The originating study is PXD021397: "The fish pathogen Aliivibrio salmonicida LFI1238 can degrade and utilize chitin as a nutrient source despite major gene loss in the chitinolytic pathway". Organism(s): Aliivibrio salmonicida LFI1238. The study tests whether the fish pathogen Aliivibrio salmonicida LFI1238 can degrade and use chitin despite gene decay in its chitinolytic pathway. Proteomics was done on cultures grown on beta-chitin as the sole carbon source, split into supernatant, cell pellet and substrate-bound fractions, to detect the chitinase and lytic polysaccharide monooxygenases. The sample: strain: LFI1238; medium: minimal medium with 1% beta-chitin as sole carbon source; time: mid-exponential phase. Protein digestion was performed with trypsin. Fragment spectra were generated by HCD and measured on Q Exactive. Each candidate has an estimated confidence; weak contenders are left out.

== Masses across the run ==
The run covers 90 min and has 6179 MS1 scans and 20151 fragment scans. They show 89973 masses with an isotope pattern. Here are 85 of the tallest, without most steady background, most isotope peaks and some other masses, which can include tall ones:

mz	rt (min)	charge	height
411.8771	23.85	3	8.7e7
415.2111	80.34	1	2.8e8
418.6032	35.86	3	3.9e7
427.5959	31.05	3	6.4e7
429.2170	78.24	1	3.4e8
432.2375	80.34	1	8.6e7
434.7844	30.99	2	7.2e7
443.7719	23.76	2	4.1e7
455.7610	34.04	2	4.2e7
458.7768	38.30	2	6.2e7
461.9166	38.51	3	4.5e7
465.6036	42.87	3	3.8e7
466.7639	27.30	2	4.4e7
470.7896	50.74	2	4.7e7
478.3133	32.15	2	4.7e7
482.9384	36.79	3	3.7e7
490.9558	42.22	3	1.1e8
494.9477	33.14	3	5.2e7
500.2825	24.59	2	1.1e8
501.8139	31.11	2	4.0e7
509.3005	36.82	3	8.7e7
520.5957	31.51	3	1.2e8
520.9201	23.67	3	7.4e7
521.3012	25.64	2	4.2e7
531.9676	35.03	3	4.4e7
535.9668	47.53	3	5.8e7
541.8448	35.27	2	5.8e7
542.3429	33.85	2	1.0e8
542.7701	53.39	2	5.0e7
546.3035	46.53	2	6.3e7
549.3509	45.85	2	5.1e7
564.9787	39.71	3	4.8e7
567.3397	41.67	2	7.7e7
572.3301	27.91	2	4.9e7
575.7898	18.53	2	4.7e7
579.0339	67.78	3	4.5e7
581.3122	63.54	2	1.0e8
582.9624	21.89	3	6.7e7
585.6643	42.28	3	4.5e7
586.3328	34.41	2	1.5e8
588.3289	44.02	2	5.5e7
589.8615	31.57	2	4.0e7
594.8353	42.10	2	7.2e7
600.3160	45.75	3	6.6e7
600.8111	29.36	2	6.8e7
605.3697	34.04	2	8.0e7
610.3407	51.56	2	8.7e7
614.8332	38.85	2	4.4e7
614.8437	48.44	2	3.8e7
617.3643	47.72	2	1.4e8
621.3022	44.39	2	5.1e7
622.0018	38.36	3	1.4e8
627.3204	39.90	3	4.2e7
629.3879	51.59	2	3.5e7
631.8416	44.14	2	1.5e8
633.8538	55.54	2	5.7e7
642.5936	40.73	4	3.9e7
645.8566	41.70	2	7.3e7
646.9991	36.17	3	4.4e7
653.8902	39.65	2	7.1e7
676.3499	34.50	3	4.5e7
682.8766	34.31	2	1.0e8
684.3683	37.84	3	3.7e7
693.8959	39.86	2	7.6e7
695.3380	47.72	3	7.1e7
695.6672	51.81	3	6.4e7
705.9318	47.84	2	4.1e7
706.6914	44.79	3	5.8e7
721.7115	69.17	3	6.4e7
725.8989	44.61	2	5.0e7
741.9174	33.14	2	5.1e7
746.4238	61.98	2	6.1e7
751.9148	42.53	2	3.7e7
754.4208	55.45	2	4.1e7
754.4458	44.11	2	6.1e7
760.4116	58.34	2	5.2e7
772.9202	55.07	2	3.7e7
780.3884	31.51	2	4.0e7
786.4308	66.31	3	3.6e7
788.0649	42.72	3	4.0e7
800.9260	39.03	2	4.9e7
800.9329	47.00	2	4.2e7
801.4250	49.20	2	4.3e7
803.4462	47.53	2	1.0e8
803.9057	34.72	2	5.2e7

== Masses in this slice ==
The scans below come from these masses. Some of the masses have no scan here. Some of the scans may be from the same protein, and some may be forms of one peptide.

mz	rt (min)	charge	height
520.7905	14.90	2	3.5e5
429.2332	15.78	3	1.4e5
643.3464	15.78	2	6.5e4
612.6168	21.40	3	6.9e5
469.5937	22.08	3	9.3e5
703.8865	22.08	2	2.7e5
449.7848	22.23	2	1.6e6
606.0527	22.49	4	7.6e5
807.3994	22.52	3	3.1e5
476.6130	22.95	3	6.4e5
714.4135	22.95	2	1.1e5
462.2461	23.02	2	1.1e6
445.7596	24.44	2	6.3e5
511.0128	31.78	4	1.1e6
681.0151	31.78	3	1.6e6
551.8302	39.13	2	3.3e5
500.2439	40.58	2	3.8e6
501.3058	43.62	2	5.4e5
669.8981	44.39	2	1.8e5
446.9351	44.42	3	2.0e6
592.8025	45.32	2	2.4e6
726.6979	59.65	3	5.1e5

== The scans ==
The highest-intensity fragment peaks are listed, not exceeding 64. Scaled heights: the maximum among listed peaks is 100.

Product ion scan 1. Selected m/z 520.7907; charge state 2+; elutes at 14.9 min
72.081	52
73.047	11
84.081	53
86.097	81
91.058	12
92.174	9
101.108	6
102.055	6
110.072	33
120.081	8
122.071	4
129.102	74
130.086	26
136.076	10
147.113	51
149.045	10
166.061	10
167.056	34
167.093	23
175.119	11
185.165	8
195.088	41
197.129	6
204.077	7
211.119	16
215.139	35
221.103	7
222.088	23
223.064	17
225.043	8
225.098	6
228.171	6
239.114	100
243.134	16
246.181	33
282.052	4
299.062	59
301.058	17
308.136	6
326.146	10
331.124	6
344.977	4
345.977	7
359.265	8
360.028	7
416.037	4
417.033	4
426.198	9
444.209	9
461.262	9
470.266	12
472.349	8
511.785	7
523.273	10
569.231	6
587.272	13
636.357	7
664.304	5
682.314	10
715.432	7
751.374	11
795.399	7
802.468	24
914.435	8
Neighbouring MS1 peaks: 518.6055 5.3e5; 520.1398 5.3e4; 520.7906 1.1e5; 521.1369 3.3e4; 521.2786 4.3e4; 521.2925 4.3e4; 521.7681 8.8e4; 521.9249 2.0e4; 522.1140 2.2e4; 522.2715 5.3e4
Peak labels: 147.113 (y1 +K); 246.181 (y2 +V); 359.265 (y3 +I); 472.349 (y4 +L); 715.432 (y7 +AGD); 802.468 (y8 +S); 470.266 (y9^2 +H); 239.114 (b2 +TH); 326.146 (b3 +S); 569.231 (b6 +AGD); 682.314 (b7 +L); 795.399 (b8 +I); 129.102 (y1-H2O); 130.086 (y1-NH3); 228.171 (y2-H2O); 461.262 (y9-H2O^2); 221.103 (b2-H2O); 308.136 (b3-H2O); 664.304 (b7-H2O); 211.119 (a2); 511.785 (parent-H2O^2); 225.098 (internal-HS); 331.124 (internal-SAGD); 72.081 (imm V); 84.081 (imm K-NH3); 86.097 (imm L/I); 101.108 (imm K); 110.072 (imm H)
Proposed peptide: THSAGDLIVK
Probability: 0.99
Other candidates: none in contention
From: Chaperone protein DnaJ (dnaJ, B6EKA0)

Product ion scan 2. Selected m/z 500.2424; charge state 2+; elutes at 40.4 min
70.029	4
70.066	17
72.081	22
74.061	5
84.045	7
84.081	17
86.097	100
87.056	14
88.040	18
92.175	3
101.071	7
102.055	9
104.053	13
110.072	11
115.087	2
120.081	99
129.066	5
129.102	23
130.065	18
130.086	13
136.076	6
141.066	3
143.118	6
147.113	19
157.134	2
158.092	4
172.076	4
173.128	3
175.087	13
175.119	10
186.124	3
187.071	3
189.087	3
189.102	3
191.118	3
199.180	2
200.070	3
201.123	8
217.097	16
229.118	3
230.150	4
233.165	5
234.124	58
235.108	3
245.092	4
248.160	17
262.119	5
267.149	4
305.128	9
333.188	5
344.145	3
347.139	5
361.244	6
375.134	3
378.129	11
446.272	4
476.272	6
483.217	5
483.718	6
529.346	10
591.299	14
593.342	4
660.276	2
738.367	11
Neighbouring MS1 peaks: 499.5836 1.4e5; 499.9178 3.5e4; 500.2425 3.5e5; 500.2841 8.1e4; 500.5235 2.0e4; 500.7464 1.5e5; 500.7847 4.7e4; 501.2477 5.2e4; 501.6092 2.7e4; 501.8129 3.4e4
Peak labels: 147.113 (y1 +K); 248.160 (y2 +T); 361.244 (y3 +L); 476.272 (y4 +D); 591.299 (y5 +D); 738.367 (y6 +F); 262.119 (b2 +NF); 129.102 (y1-H2O); 130.086 (y1-NH3); 230.150 (y2-H2O); 245.092 (b2-NH3); 87.056 (a1); 234.124 (a2); 201.123 (internal-DL-CO); 229.118 (internal-DL); 344.145 (internal-DDL); 378.129 (internal-FDD); 74.061 (imm T); 84.081 (imm K-NH3); 86.097 (imm L/I); 88.040 (imm D); 120.081 (imm F)
Proposed peptide: NFFDDLTK
Probability: 0.99
Other candidates: none in contention
From: Chaperone protein DnaJ (dnaJ, B6EKA0)

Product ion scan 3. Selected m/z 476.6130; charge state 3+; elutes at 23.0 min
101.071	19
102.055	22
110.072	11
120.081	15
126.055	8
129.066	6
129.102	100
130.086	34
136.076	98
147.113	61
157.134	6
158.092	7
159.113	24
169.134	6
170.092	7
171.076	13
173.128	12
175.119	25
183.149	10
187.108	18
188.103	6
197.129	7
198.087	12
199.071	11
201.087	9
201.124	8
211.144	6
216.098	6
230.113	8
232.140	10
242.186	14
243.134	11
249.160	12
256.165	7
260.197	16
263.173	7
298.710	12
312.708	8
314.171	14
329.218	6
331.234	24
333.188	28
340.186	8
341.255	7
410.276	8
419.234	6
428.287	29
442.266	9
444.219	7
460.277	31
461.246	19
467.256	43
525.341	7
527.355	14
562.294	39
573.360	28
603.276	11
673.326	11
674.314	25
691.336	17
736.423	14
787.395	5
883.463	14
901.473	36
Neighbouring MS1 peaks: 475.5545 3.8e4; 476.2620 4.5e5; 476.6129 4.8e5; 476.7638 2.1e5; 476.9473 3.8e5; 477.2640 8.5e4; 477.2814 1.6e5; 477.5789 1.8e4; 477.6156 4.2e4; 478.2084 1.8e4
Peak labels: 175.119 (y1 +R); 232.140 (y2 +G); 333.188 (y3 +T); 461.246 (y4 +Q); 562.294 (y5 +T); 691.336 (y6 +E); 901.473 (y8 +PL); 187.108 (b2 +VS); 428.287 (b4 +LK); 527.355 (b5 +V); 312.708 (b6^2 +P); 158.092 (y1-NH3); 444.219 (y4-NH3); 673.326 (y6-H2O); 674.314 (y6-NH3); 787.395 (y7-NH3); 883.463 (y8-H2O); 410.276 (b4-H2O); 159.113 (a2); 329.218 (internal-SLK); 340.186 (internal-PLE); 341.255 (internal-LKV); 101.071 (imm Q); 102.055 (imm E)
Proposed peptide: VSLKVPLETQTGR
Probability: 0.99
Other candidates: none in contention
From: Chaperone protein DnaJ (dnaJ, B6EKA0)
Probably mixed in: QSYLEAIK [z=2] - 147.113 (y1); 216.098 (b2); 260.197 (y2); 331.234 (y3); 460.277 (y4); 573.360 (y5); 736.423 (y6)

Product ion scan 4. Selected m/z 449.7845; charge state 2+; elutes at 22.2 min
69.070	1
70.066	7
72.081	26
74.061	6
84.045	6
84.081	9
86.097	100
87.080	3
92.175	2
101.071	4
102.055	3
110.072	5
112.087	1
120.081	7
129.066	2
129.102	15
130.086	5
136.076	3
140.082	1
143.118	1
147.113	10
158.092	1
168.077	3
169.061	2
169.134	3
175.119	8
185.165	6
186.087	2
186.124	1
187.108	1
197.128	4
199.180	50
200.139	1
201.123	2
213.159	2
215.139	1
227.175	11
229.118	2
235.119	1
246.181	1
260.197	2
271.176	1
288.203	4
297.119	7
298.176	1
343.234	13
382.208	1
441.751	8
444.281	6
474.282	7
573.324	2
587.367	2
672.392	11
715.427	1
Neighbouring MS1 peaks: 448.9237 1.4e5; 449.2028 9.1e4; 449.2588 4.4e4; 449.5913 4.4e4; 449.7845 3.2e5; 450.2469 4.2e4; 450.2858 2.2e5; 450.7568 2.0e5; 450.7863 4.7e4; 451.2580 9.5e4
Peak labels: 147.113 (y1 +K); 246.181 (y2 +V); 343.234 (y3 +P); 444.281 (y4 +T); 573.324 (y5 +E); 672.392 (y6 +V); 227.175 (b2 +LI); 129.102 (y1-H2O); 130.086 (y1-NH3); 199.180 (a2); 169.134 (internal-PV-CO); 185.165 (internal-IV-CO); 197.128 (internal-PV); 201.123 (internal-VE-CO); 213.159 (internal-IV); 229.118 (internal-VE); 298.176 (internal-TPV); 70.066 (imm P); 72.081 (imm V); 74.061 (imm T); 84.045 (imm E-H2O); 84.081 (imm K-NH3); 86.097 (imm L/I); 102.055 (imm E)
Proposed peptide: LIVETPVK
Probability: 0.99
Other candidates: none in contention
From: Chaperone protein DnaJ (dnaJ, B6EKA0)

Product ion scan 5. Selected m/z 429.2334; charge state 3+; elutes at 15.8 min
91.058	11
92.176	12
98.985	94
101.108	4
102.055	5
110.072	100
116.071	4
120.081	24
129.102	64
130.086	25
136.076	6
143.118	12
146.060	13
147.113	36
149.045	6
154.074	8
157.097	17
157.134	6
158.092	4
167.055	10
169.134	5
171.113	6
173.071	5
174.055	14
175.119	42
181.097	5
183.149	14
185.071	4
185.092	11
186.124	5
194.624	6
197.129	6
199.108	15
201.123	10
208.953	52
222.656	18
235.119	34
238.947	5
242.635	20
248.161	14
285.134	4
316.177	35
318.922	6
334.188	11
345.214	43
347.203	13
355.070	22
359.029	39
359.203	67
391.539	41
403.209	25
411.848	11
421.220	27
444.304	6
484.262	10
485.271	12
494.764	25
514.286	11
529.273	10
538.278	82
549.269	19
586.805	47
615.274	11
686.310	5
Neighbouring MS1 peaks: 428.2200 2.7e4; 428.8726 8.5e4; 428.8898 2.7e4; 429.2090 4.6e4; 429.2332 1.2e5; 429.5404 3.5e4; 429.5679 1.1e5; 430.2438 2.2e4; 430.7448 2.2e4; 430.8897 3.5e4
Peak labels: 175.119 (y1 +R); 444.304 (y3 +RI); 222.656 (y3^2); 359.203 (y6^2 +TGD); 494.764 (y9^2 +GVD); 538.278 (y10^2 +S); 586.805 (y11^2 +P); 391.539 (y11^3); 158.092 (y1-NH3); 529.273 (y10-H2O^2); 183.149 (a2)
Proposed peptide: IPSGVDTGDRIR
Probability: 0.99
Other candidates: none in contention
From: Chaperone protein DnaJ (dnaJ, B6EKA0)
Probably mixed in: DRVEDALHATR [z=3] - 347.203 (y3); 484.262 (y4); 615.274 (b5); 686.310 (b6)

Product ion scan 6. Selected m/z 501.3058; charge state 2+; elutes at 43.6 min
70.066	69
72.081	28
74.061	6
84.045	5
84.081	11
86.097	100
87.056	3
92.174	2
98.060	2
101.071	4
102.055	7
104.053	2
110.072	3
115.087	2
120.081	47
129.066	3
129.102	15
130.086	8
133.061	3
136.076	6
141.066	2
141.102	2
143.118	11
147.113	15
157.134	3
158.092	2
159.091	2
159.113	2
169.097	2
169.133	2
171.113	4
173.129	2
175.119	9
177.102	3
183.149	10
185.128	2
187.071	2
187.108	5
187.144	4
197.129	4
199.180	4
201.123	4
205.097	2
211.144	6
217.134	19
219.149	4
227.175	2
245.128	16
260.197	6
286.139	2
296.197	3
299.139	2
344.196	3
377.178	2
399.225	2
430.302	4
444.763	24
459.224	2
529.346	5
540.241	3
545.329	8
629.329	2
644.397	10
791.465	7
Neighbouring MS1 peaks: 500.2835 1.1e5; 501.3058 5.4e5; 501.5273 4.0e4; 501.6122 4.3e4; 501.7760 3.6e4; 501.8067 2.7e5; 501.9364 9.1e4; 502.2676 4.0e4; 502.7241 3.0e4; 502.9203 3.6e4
Peak labels: 147.113 (y1 +K); 260.197 (y2 +I); 430.302 (y4 +GI); 545.329 (y5 +N(+0.98)); 644.397 (y6 +V); 791.465 (y7 +F); 444.763 (y8^2 +P); 211.144 (b2 +IP); 629.329 (b6); 129.102 (y1-H2O); 130.086 (y1-NH3); 183.149 (a2); 143.118 (internal-GI-CO); 171.113 (internal-GI); 199.180 (internal-II-CO); 217.134 (internal-PF-CO); 227.175 (internal-II); 245.128 (internal-PF); 286.139 (internal-N(+0.98)GI); 344.196 (internal-PFV); 399.225 (internal-N(+0.98)GII); 459.224 (internal-PFVN(+0.98)); 70.066 (imm P); 72.081 (imm V); 84.081 (imm K-NH3); 86.097 (imm L/I); 120.081 (imm F)
Proposed peptide: IPFVN(+0.98)GIIK
Probability: 0.99
Other candidates: none in contention
From: AMP-binding acetyl-CoA synthetase (VSAL_I0631, B6ENH5)

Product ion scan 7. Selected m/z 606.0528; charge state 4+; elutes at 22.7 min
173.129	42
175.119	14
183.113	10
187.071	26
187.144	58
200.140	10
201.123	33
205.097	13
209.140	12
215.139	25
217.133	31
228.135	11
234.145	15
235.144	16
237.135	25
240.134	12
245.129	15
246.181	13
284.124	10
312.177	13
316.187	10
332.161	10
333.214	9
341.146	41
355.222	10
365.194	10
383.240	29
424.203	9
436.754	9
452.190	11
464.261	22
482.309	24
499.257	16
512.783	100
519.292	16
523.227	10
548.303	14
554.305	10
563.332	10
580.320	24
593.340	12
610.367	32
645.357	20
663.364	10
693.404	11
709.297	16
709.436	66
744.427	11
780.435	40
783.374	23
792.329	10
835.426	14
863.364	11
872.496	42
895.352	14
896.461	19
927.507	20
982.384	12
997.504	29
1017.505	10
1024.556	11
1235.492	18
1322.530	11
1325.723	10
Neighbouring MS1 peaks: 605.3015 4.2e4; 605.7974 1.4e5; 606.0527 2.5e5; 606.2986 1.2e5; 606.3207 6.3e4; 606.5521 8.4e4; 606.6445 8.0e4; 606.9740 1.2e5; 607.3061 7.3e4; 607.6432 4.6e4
Peak labels: 246.181 (y2 +VK); 383.240 (y3 +H); 482.309 (y4 +V); 610.367 (y5 +Q); 709.436 (y6 +V); 355.222 (y6^2); 872.496 (y7 +Y); 436.754 (y7^2); 1325.723 (y12); 663.364 (y12^2); 1017.505 (y20^2); 201.123 (b2 +LS); 593.340 (y5-NH3); 183.113 (b2-H2O); 240.134 (b3-H2O); 709.297 (b16-H2O^2); 173.129 (a2); 341.146 (internal-PAGD); 365.194 (internal-QVH); 464.261 (internal-VQVH)
Proposed peptide: LSGEGEAGEHGAPAGDLYVQVHVK as its M+1 isotope
Probability: 0.90
Other candidates: none in contention
From: Chaperone protein DnaJ (dnaJ, B6EKA0)

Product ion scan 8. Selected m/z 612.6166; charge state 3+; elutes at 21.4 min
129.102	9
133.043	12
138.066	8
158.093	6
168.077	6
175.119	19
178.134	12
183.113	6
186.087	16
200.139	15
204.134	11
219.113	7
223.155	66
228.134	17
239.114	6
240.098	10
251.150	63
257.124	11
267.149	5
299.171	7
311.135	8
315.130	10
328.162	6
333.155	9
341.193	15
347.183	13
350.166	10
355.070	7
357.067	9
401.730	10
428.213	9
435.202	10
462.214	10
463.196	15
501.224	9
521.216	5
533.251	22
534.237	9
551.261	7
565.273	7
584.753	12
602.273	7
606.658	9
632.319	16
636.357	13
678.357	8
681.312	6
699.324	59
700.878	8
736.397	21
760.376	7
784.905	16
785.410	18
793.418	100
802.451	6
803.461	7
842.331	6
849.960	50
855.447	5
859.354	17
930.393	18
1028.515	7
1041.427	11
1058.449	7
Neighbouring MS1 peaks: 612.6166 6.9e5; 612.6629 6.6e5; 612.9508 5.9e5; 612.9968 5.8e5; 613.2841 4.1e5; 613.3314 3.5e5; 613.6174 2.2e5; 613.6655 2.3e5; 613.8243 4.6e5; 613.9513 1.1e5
Peak labels: 204.134 (y2 +GK); 341.193 (y3 +H); 501.224 (y4 +C(+57.02)); 602.273 (y5 +T); 699.324 (y6 +P); 350.166 (y6^2); 859.354 (y7 +C(+57.02)); 930.393 (y8 +A); 1058.449 (y9 +Q); 186.087 (b2 +QG); 333.155 (b3 +F); 551.261 (b5 +FA); 129.102 (y1-H2O); 681.312 (y6-H2O); 842.331 (y7-NH3); 1041.427 (y9-NH3); 521.216 (y9-NH3^2); 584.753 (y10-H2O^2); 168.077 (b2-H2O); 462.214 (b4-H2O); 463.196 (b4-NH3); 533.251 (b5-H2O); 534.237 (b5-NH3); 632.319 (b6-H2O); 760.376 (b7-H2O); 158.093 (a2); 299.171 (internal-AVQ); 328.162 (internal-QQA); 133.043 (imm C(cam))
Proposed peptide: QGFFAVQQAC(+57.02)PTC(+57.02)HGK
Probability: 0.99
Other candidates: none in contention
From: Chaperone protein DnaJ (dnaJ, B6EKA0)

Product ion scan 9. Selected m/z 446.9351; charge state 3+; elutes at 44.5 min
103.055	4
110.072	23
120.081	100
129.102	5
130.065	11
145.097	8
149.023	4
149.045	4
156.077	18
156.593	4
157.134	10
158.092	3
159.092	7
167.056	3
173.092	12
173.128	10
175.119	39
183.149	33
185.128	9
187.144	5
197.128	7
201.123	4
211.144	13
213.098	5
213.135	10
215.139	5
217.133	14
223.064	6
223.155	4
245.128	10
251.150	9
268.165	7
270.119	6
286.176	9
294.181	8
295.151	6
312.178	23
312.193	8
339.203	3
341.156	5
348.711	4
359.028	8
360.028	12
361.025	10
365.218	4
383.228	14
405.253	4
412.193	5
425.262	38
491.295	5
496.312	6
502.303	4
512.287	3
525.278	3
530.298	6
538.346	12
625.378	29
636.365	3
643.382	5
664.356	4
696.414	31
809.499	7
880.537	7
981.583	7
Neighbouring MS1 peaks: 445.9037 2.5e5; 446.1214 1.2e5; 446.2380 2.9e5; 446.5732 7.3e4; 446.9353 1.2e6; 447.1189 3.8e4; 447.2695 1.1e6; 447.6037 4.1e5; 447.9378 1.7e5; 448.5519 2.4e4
Peak labels: 175.119 (y1 +R); 312.178 (y2 +H); 156.593 (y2^2); 425.262 (y3 +L); 213.135 (y3^2); 538.346 (y4 +I); 625.378 (y5 +S); 696.414 (y6 +A); 348.711 (y6^2); 809.499 (y7 +I); 405.253 (y7^2); 880.537 (y8 +A); 981.583 (y9 +T); 491.295 (y9^2); 245.128 (b2 +FP); 530.298 (b5 +ITA); 643.382 (b6 +I); 158.092 (y1-NH3); 295.151 (y2-NH3); 512.287 (b5-H2O); 217.133 (a2); 502.303 (a5); 145.097 (internal-TA-CO); 157.134 (internal-AI-CO); 173.092 (internal-TA); 173.128 (internal-SI-CO); 183.149 (internal-PI-CO); 185.128 (internal-AI); 187.144 (internal-IT-CO); 197.128 (internal-IT-H2O); 201.123 (internal-SI); 211.144 (internal-PI); 215.139 (internal-IT); 223.155 (internal-LH-CO); 251.150 (internal-LH); 268.165 (internal-ITA-H2O); 286.176 (internal-ITA); 294.181 (internal-PIT-H2O); 312.193 (internal-PIT); 383.228 (internal-PITA); 496.312 (internal-PITAI); 110.072 (imm H); 120.081 (imm F)
Proposed peptide: FPITAIASILHR
Probability: 0.99
Other candidates: none in contention
From: Succinate dehydrogenase cytochrome b556 subunit (sdhC, B6EHV0)

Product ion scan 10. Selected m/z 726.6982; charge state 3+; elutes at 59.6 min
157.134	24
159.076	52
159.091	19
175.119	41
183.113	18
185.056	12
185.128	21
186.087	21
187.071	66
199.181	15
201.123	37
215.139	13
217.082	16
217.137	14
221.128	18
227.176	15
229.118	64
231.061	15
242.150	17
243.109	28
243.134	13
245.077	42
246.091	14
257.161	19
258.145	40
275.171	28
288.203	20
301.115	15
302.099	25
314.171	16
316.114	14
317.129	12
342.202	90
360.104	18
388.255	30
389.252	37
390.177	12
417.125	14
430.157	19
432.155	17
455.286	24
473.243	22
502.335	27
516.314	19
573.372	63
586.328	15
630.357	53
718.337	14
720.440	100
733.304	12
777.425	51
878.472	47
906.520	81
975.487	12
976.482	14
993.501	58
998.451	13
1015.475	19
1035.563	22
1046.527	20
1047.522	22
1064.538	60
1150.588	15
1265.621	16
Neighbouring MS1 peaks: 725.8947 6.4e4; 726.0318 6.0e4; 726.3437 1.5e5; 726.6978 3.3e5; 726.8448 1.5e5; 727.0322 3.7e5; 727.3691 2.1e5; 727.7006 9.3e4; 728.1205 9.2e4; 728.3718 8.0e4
Peak labels: 275.171 (y2 +QK); 388.255 (y3 +L); 516.314 (y4 +Q); 630.357 (y5 +N); 777.425 (y6 +F); 878.472 (y7 +T); 993.501 (y8 +D); 1064.538 (y9 +A); 975.487 (y17^2); 229.118 (b2 +LD); 342.202 (b3 +I); 455.286 (b4 +L); 586.328 (b5 +M); 1015.475 (b9); 257.161 (y2-H2O); 258.145 (y2-NH3); 976.482 (y8-NH3); 1046.527 (y9-H2O); 998.451 (b9-NH3); 201.123 (a2); 301.115 (internal-NAD); 316.114 (internal-ADE); 317.129 (internal-MNA); 390.177 (internal-FNQ); 430.157 (internal-NADE); 432.155 (internal-MNAD); 473.243 (internal-DILM); 1047.522 (y9-H2O 13C)
Proposed peptide: LDILMNADEVADTFNQLQK
Probability: 0.99
Other candidates: none in contention
From: Aldo/keto reductase (VSAL_II0467, B6ER90)
Probably mixed in: DADDEWFALTLR [z=2] - 175.119 (y1); 187.071 (b2); 288.203 (y2); 302.099 (b3); 389.252 (y3); 417.125 (b4); 502.335 (y4); 573.372 (y5); 720.440 (y6); 906.520 (y7); 1035.563 (y8); 1150.588 (y9); 1265.621 (y10)

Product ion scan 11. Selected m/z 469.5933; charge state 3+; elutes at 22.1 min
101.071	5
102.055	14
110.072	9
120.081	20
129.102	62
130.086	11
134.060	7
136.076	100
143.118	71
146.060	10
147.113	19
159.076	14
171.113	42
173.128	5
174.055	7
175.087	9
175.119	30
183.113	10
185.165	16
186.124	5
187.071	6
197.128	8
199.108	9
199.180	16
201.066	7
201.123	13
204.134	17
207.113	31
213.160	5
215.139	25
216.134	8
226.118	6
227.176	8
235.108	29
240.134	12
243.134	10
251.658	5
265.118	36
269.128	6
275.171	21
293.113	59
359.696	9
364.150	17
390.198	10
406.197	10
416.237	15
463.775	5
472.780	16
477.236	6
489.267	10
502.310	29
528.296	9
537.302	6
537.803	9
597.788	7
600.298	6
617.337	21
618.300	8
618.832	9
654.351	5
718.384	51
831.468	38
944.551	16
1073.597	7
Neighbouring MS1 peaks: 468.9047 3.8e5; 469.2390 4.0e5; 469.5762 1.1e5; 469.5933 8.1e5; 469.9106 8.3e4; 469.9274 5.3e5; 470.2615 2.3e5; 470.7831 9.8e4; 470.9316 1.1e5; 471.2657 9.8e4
Peak labels: 175.119 (y1 +R); 502.310 (y4 +AQK); 251.658 (y4^2); 617.337 (y5 +D); 718.384 (y6 +T); 359.696 (y6^2); 831.468 (y7 +L); 416.237 (y7^2); 944.551 (y8 +I); 472.780 (y8^2); 1073.597 (y9 +E); 537.302 (y9^2); 618.832 (y10^2 +Y); 654.351 (y11^2 +A); 171.113 (b2 +VA); 463.775 (y8-H2O^2); 528.296 (y9-H2O^2); 143.118 (a2); 159.076 (internal-DA-CO); 187.071 (internal-DA); 197.128 (internal-LT-H2O); 199.180 (internal-IL-CO); 207.113 (internal-AY-CO); 215.139 (internal-LT); 227.176 (internal-IL); 235.108 (internal-AY); 243.134 (internal-EI); 265.118 (internal-YE-CO); 293.113 (internal-YE); 364.150 (internal-AYE); 406.197 (internal-YEI); 477.236 (internal-AYEI); 101.071 (imm Q); 102.055 (imm E); 136.076 (imm Y)
Proposed peptide: VAYEILTDAQKR
Probability: 0.99
Other candidates: none in contention
From: Chaperone protein DnaJ (dnaJ, B6EKA0)

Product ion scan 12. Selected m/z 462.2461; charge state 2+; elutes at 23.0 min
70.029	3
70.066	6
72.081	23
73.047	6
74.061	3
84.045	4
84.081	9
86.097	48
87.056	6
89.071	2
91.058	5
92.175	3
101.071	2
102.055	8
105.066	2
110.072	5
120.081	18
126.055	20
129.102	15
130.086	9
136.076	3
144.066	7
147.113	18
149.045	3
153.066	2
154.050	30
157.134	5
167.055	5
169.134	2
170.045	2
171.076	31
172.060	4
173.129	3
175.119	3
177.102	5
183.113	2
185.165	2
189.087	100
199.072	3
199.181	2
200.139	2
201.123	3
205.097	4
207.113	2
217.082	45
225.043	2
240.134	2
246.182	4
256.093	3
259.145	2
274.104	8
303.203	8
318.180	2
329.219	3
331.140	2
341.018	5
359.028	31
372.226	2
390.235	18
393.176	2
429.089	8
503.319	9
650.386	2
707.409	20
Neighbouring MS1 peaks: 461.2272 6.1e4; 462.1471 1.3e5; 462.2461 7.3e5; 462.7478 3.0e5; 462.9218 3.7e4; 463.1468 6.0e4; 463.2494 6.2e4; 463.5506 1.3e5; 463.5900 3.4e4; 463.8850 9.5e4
Peak labels: 147.113 (y1 +K); 246.182 (y2 +V); 303.203 (y3 +G); 390.235 (y4 +S); 503.319 (y5 +L); 650.386 (y6 +F); 707.409 (y7 +G); 217.082 (b2 +SE); 274.104 (b3 +G); 129.102 (y1-H2O); 130.086 (y1-NH3); 372.226 (y4-H2O); 199.072 (b2-H2O); 256.093 (b3-H2O); 189.087 (a2); 173.129 (internal-LS-CO); 177.102 (internal-GF-CO); 183.113 (internal-LS-H2O); 201.123 (internal-LS); 205.097 (internal-GF); 318.180 (internal-GFL); 72.081 (imm V); 84.045 (imm E-H2O); 84.081 (imm K-NH3); 86.097 (imm L/I); 102.055 (imm E); 120.081 (imm F)
Proposed peptide: SEGFLSGVK
Probability: 0.99
Other candidates: none in contention
From: Chaperone protein DnaJ (dnaJ, B6EKA0)

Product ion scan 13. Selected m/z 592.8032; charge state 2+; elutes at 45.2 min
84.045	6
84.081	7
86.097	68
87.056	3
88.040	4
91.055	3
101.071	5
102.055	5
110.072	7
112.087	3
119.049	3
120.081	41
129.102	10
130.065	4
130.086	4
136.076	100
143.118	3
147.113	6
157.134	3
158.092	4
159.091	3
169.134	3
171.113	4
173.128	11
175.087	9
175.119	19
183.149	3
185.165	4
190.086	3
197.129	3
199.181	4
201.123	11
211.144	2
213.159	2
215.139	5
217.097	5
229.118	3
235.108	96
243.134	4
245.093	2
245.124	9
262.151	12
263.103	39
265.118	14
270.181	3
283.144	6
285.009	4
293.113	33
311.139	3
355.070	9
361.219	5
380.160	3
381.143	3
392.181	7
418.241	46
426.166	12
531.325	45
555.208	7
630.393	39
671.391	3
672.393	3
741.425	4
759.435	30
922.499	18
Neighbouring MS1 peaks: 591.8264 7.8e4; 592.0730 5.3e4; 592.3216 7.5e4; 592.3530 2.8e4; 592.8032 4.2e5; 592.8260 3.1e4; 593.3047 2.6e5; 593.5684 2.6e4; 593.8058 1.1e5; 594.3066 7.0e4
Peak labels: 175.119 (y1 +R); 262.151 (y2 +S); 361.219 (y3 +V); 418.241 (y4 +G); 531.325 (y5 +L); 630.393 (y6 +V); 759.435 (y7 +E); 922.499 (y8 +Y); 263.103 (b2 +DF); 426.166 (b3 +Y); 555.208 (b4 +E); 158.092 (y1-NH3); 245.124 (y2-NH3); 741.425 (y7-H2O); 245.093 (b2-H2O); 88.040 (a1); 235.108 (a2); 143.118 (internal-LG-CO); 171.113 (internal-LG); 185.165 (internal-VL-CO); 201.123 (internal-EV-CO); 213.159 (internal-VL); 229.118 (internal-EV); 265.118 (internal-YE-CO); 270.181 (internal-VLG); 283.144 (internal-FY-CO); 293.113 (internal-YE); 311.139 (internal-FY); 392.181 (internal-YEV); 84.045 (imm E-H2O); 86.097 (imm L/I); 102.055 (imm E); 112.087 (imm R-NH3); 120.081 (imm F); 136.076 (imm Y)
Proposed peptide: DFYEVLGVSR
Probability: 0.99
Other candidates: none in contention
From: Chaperone protein DnaJ (dnaJ, B6EKA0)

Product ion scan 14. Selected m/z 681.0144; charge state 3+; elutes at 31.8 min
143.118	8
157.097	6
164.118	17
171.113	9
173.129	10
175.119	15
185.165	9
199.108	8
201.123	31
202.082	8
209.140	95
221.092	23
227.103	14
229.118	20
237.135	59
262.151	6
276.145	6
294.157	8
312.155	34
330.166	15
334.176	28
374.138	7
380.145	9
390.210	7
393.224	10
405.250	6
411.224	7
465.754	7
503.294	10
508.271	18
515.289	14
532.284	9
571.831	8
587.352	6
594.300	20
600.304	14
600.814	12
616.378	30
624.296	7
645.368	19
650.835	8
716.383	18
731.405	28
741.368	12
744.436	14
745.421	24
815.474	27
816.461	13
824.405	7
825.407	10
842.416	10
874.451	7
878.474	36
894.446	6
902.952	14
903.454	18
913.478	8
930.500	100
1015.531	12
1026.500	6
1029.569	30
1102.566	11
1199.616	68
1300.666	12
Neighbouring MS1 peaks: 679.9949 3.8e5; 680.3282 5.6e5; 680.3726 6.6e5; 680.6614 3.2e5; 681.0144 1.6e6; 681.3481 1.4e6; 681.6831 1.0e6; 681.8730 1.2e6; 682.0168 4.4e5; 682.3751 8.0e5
Peak labels: 175.119 (y1 +R); 262.151 (y2 +S); 390.210 (y3 +Q); 503.294 (y4 +L); 616.378 (y5 +L); 731.405 (y6 +D); 878.474 (y7 +F); 1015.531 (y8 +H); 508.271 (y8^2); 1102.566 (y9 +S); 1199.616 (y10 +P); 1300.666 (y11 +T); 650.835 (y11^2); 902.952 (y16^2); 237.135 (b2 +HV); 294.157 (b3 +G); 393.224 (b4 +V); 594.300 (b6 +SN); 741.368 (b7 +F); 842.416 (b8 +T); 1026.500 (b10 +PS); 894.446 (y16-NH3^2); 276.145 (b3-H2O); 824.405 (b8-H2O); 209.140 (a2); 157.097 (internal-VG); 171.113 (internal-TP-CO); 199.108 (internal-TP); 201.123 (internal-DL-CO); 202.082 (internal-SN); 229.118 (internal-DL); 903.454 (y16^2 13C)
Proposed peptide: HVGVSNFTPSHFDLLQSR
Probability: 0.99
Other candidates: none in contention
From: Aldo/keto reductase (VSAL_II0467, B6ER90)

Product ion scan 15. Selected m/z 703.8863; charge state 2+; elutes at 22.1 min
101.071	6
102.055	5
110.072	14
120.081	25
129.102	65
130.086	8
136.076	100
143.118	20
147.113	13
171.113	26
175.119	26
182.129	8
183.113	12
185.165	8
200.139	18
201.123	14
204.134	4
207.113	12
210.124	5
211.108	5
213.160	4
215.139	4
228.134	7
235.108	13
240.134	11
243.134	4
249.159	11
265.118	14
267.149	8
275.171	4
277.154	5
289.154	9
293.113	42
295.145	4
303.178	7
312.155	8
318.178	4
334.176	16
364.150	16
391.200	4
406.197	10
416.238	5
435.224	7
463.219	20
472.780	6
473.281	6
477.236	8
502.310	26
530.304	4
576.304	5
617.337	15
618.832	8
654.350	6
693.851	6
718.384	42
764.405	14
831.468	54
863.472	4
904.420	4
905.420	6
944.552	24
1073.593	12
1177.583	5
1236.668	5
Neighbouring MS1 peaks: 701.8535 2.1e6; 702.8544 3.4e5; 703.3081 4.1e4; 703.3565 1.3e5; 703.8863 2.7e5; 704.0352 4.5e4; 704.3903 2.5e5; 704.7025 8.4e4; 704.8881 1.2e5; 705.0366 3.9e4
Same neutral mass as scan 11, in a different charge state and at about the same time. The peaks in common include scan 11's y6, y7, y7^2, y8, y8^2, y9, y10^2 and y11^2.
Peak labels: 175.119 (y1 +R); 502.310 (y4 +AQK); 617.337 (y5 +D); 718.384 (y6 +T); 831.468 (y7 +L); 416.238 (y7^2); 944.552 (y8 +I); 472.780 (y8^2); 1073.593 (y9 +E); 1236.668 (y10 +Y); 618.832 (y10^2); 654.350 (y11^2 +A); 171.113 (b2 +VA); 334.176 (b3 +Y); 463.219 (b4 +E); 576.304 (b5 +I); 143.118 (a2); 435.224 (a4); 207.113 (internal-AY-CO); 215.139 (internal-LT); 235.108 (internal-AY); 243.134 (internal-EI); 265.118 (internal-YE-CO); 293.113 (internal-YE); 364.150 (internal-AYE); 406.197 (internal-YEI); 477.236 (internal-AYEI); 101.071 (imm Q); 102.055 (imm E); 136.076 (imm Y); 473.281 (y8^2 13C)
Proposed peptide: VAYEILTDAQKR
Probability: 0.99
Other candidates: none in contention
From: Chaperone protein DnaJ (dnaJ, B6EKA0)

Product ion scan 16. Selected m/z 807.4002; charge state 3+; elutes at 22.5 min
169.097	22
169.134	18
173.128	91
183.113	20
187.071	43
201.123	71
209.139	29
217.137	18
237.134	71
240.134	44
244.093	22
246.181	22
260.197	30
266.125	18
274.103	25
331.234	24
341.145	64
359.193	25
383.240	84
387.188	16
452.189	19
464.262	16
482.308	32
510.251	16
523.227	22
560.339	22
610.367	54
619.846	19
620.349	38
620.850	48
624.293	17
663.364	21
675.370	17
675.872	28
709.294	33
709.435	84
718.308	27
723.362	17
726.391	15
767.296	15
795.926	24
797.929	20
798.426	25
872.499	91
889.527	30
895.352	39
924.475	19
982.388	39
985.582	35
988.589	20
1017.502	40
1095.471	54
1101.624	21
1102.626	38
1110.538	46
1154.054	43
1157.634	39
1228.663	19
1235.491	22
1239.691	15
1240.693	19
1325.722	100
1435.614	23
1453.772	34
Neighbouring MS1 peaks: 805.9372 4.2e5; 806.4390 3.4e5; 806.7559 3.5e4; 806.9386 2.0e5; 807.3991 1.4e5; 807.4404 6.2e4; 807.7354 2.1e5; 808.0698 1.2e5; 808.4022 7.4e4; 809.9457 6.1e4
Peak labels: 246.181 (y2 +VK); 383.240 (y3 +H); 482.308 (y4 +V); 610.367 (y5 +Q); 709.435 (y6 +V); 872.499 (y7 +Y); 985.582 (y8 +L); 1157.634 (y10 +GD); 1228.663 (y11 +A); 1325.722 (y12 +P); 663.364 (y12^2); 1453.772 (y14 +GA); 795.926 (y15^2 +H); 924.475 (y18^2 +AGE); 1017.502 (y20^2 +GE); 1110.538 (y22^2 +GE); 1154.054 (y23^2 +S); 201.123 (b2 +LS); 387.188 (b4 +GE); 1095.471 (b12); 1435.614 (b16); 718.308 (b16^2); 183.113 (b2-H2O); 240.134 (b3-H2O); 173.128 (a2); 359.193 (a4); 169.097 (internal-AP); 187.071 (internal-GE); 209.139 (internal-VH-CO); 237.134 (internal-VH); 244.093 (internal-GEG); 266.125 (internal-HGA); 274.103 (internal-SGE); 341.145 (internal-PAGD); 464.262 (internal-VQVH)
Proposed peptide: LSGEGEAGEHGAPAGDLYVQVHVK
Probability: 0.99
Other candidates: none in contention
From: Chaperone protein DnaJ (dnaJ, B6EKA0)
Probably mixed in: LMQHNVNTITQALK [z=2] - 260.197 (y2); 331.234 (y3); 510.251 (b4); 560.339 (y5); 624.293 (b5); 723.362 (b6); 1101.624 (y10)

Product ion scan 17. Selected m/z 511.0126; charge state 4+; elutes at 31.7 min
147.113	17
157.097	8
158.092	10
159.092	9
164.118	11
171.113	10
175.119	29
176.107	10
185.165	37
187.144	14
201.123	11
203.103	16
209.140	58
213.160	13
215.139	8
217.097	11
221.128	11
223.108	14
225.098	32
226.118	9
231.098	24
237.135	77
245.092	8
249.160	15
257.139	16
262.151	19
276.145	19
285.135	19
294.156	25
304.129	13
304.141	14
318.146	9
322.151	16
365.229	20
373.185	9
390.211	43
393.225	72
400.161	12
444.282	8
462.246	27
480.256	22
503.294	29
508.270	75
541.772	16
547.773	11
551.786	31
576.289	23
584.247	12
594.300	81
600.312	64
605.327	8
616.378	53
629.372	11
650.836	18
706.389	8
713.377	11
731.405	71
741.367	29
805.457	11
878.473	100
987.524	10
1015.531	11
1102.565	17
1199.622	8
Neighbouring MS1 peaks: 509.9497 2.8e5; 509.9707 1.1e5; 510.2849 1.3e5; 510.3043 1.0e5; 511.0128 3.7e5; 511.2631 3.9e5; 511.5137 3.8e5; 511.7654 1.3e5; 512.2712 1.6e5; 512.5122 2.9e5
The same neutral mass as scan 14, in a different charge state and at about the same time. Shared peaks include scan 14's y5, y6, y7, y8, y8^2, y9, y10 and y11^2.
Peak labels: 175.119 (y1 +R); 262.151 (y2 +S); 390.211 (y3 +Q); 503.294 (y4 +L); 616.378 (y5 +L); 731.405 (y6 +D); 878.473 (y7 +F); 1015.531 (y8 +H); 508.270 (y8^2); 1102.565 (y9 +S); 551.786 (y9^2); 1199.622 (y10 +P); 600.312 (y10^2); 650.836 (y11^2 +T); 237.135 (b2 +HV); 294.156 (b3 +G); 393.225 (b4 +V); 480.256 (b5 +S); 594.300 (b6 +N); 741.367 (b7 +F); 158.092 (y1-NH3); 373.185 (y3-NH3); 276.145 (b3-H2O); 462.246 (b5-H2O); 576.289 (b6-H2O); 209.140 (a2); 365.229 (a4); 713.377 (a7); 157.097 (internal-VG); 225.098 (internal-SH); 257.139 (internal-HF-CO); 285.135 (internal-HF); 304.141 (internal-PSH-H2O); 322.151 (internal-PSH); 400.161 (internal-HFD); 584.247 (internal-PSHFD)
Proposed peptide: HVGVSNFTPSHFDLLQSR
Probability: 0.99
Other candidates: none in contention
From: Aldo/keto reductase (VSAL_II0467, B6ER90)

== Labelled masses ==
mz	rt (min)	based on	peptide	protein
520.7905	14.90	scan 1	THSAGDLIVK	dnaJ
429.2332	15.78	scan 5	IPSGVDTGDRIR	dnaJ
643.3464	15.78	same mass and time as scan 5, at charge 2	IPSGVDTGDRIR	dnaJ
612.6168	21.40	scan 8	QGFFAVQQAC(+57.02)PTC(+57.02)HGK	dnaJ
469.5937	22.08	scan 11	VAYEILTDAQKR	dnaJ
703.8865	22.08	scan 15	VAYEILTDAQKR	dnaJ
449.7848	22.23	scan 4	LIVETPVK	dnaJ
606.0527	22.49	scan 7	LSGEGEAGEHGAPAGDLYVQVHVK as its M+1 isotope	dnaJ
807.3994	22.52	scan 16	LSGEGEAGEHGAPAGDLYVQVHVK	dnaJ
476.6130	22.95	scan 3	VSLKVPLETQTGR	dnaJ
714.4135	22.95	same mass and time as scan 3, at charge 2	VSLKVPLETQTGR	dnaJ
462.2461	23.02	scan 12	SEGFLSGVK	dnaJ
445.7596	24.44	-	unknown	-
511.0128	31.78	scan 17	HVGVSNFTPSHFDLLQSR	Aldo/keto reductase (B6ER90)
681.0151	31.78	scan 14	HVGVSNFTPSHFDLLQSR	Aldo/keto reductase (B6ER90)
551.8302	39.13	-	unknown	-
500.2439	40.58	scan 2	NFFDDLTK	dnaJ
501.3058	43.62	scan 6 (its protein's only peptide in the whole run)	IPFVN(+0.98)GIIK	AMP-binding acetyl-CoA synthetase (B6ENH5) (rests on one peptide)
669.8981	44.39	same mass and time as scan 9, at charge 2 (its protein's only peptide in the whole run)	FPITAIASILHR	sdhC (rests on one peptide)
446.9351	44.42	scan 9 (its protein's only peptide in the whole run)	FPITAIASILHR	sdhC (rests on one peptide)
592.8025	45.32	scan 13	DFYEVLGVSR	dnaJ
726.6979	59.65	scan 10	LDILMNADEVADTFNQLQK	Aldo/keto reductase (B6ER90)

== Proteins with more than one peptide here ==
- Scans 1, 2, 3, 4, 5, 7, 8, 11, 12, 13, 15 and 16: 10 peptides of Chaperone protein DnaJ (dnaJ, B6EKA0). These scans cover residues 5-14, 52-63, 178-193, 220-255, 293-305, 319-336 and 364-380 of its 380 residues.
- Scans 10, 14 and 17: 2 peptides of Aldo/keto reductase (VSAL_II0467, B6ER90). These scans cover residues 131-149 and 155-172 of its 301 residues.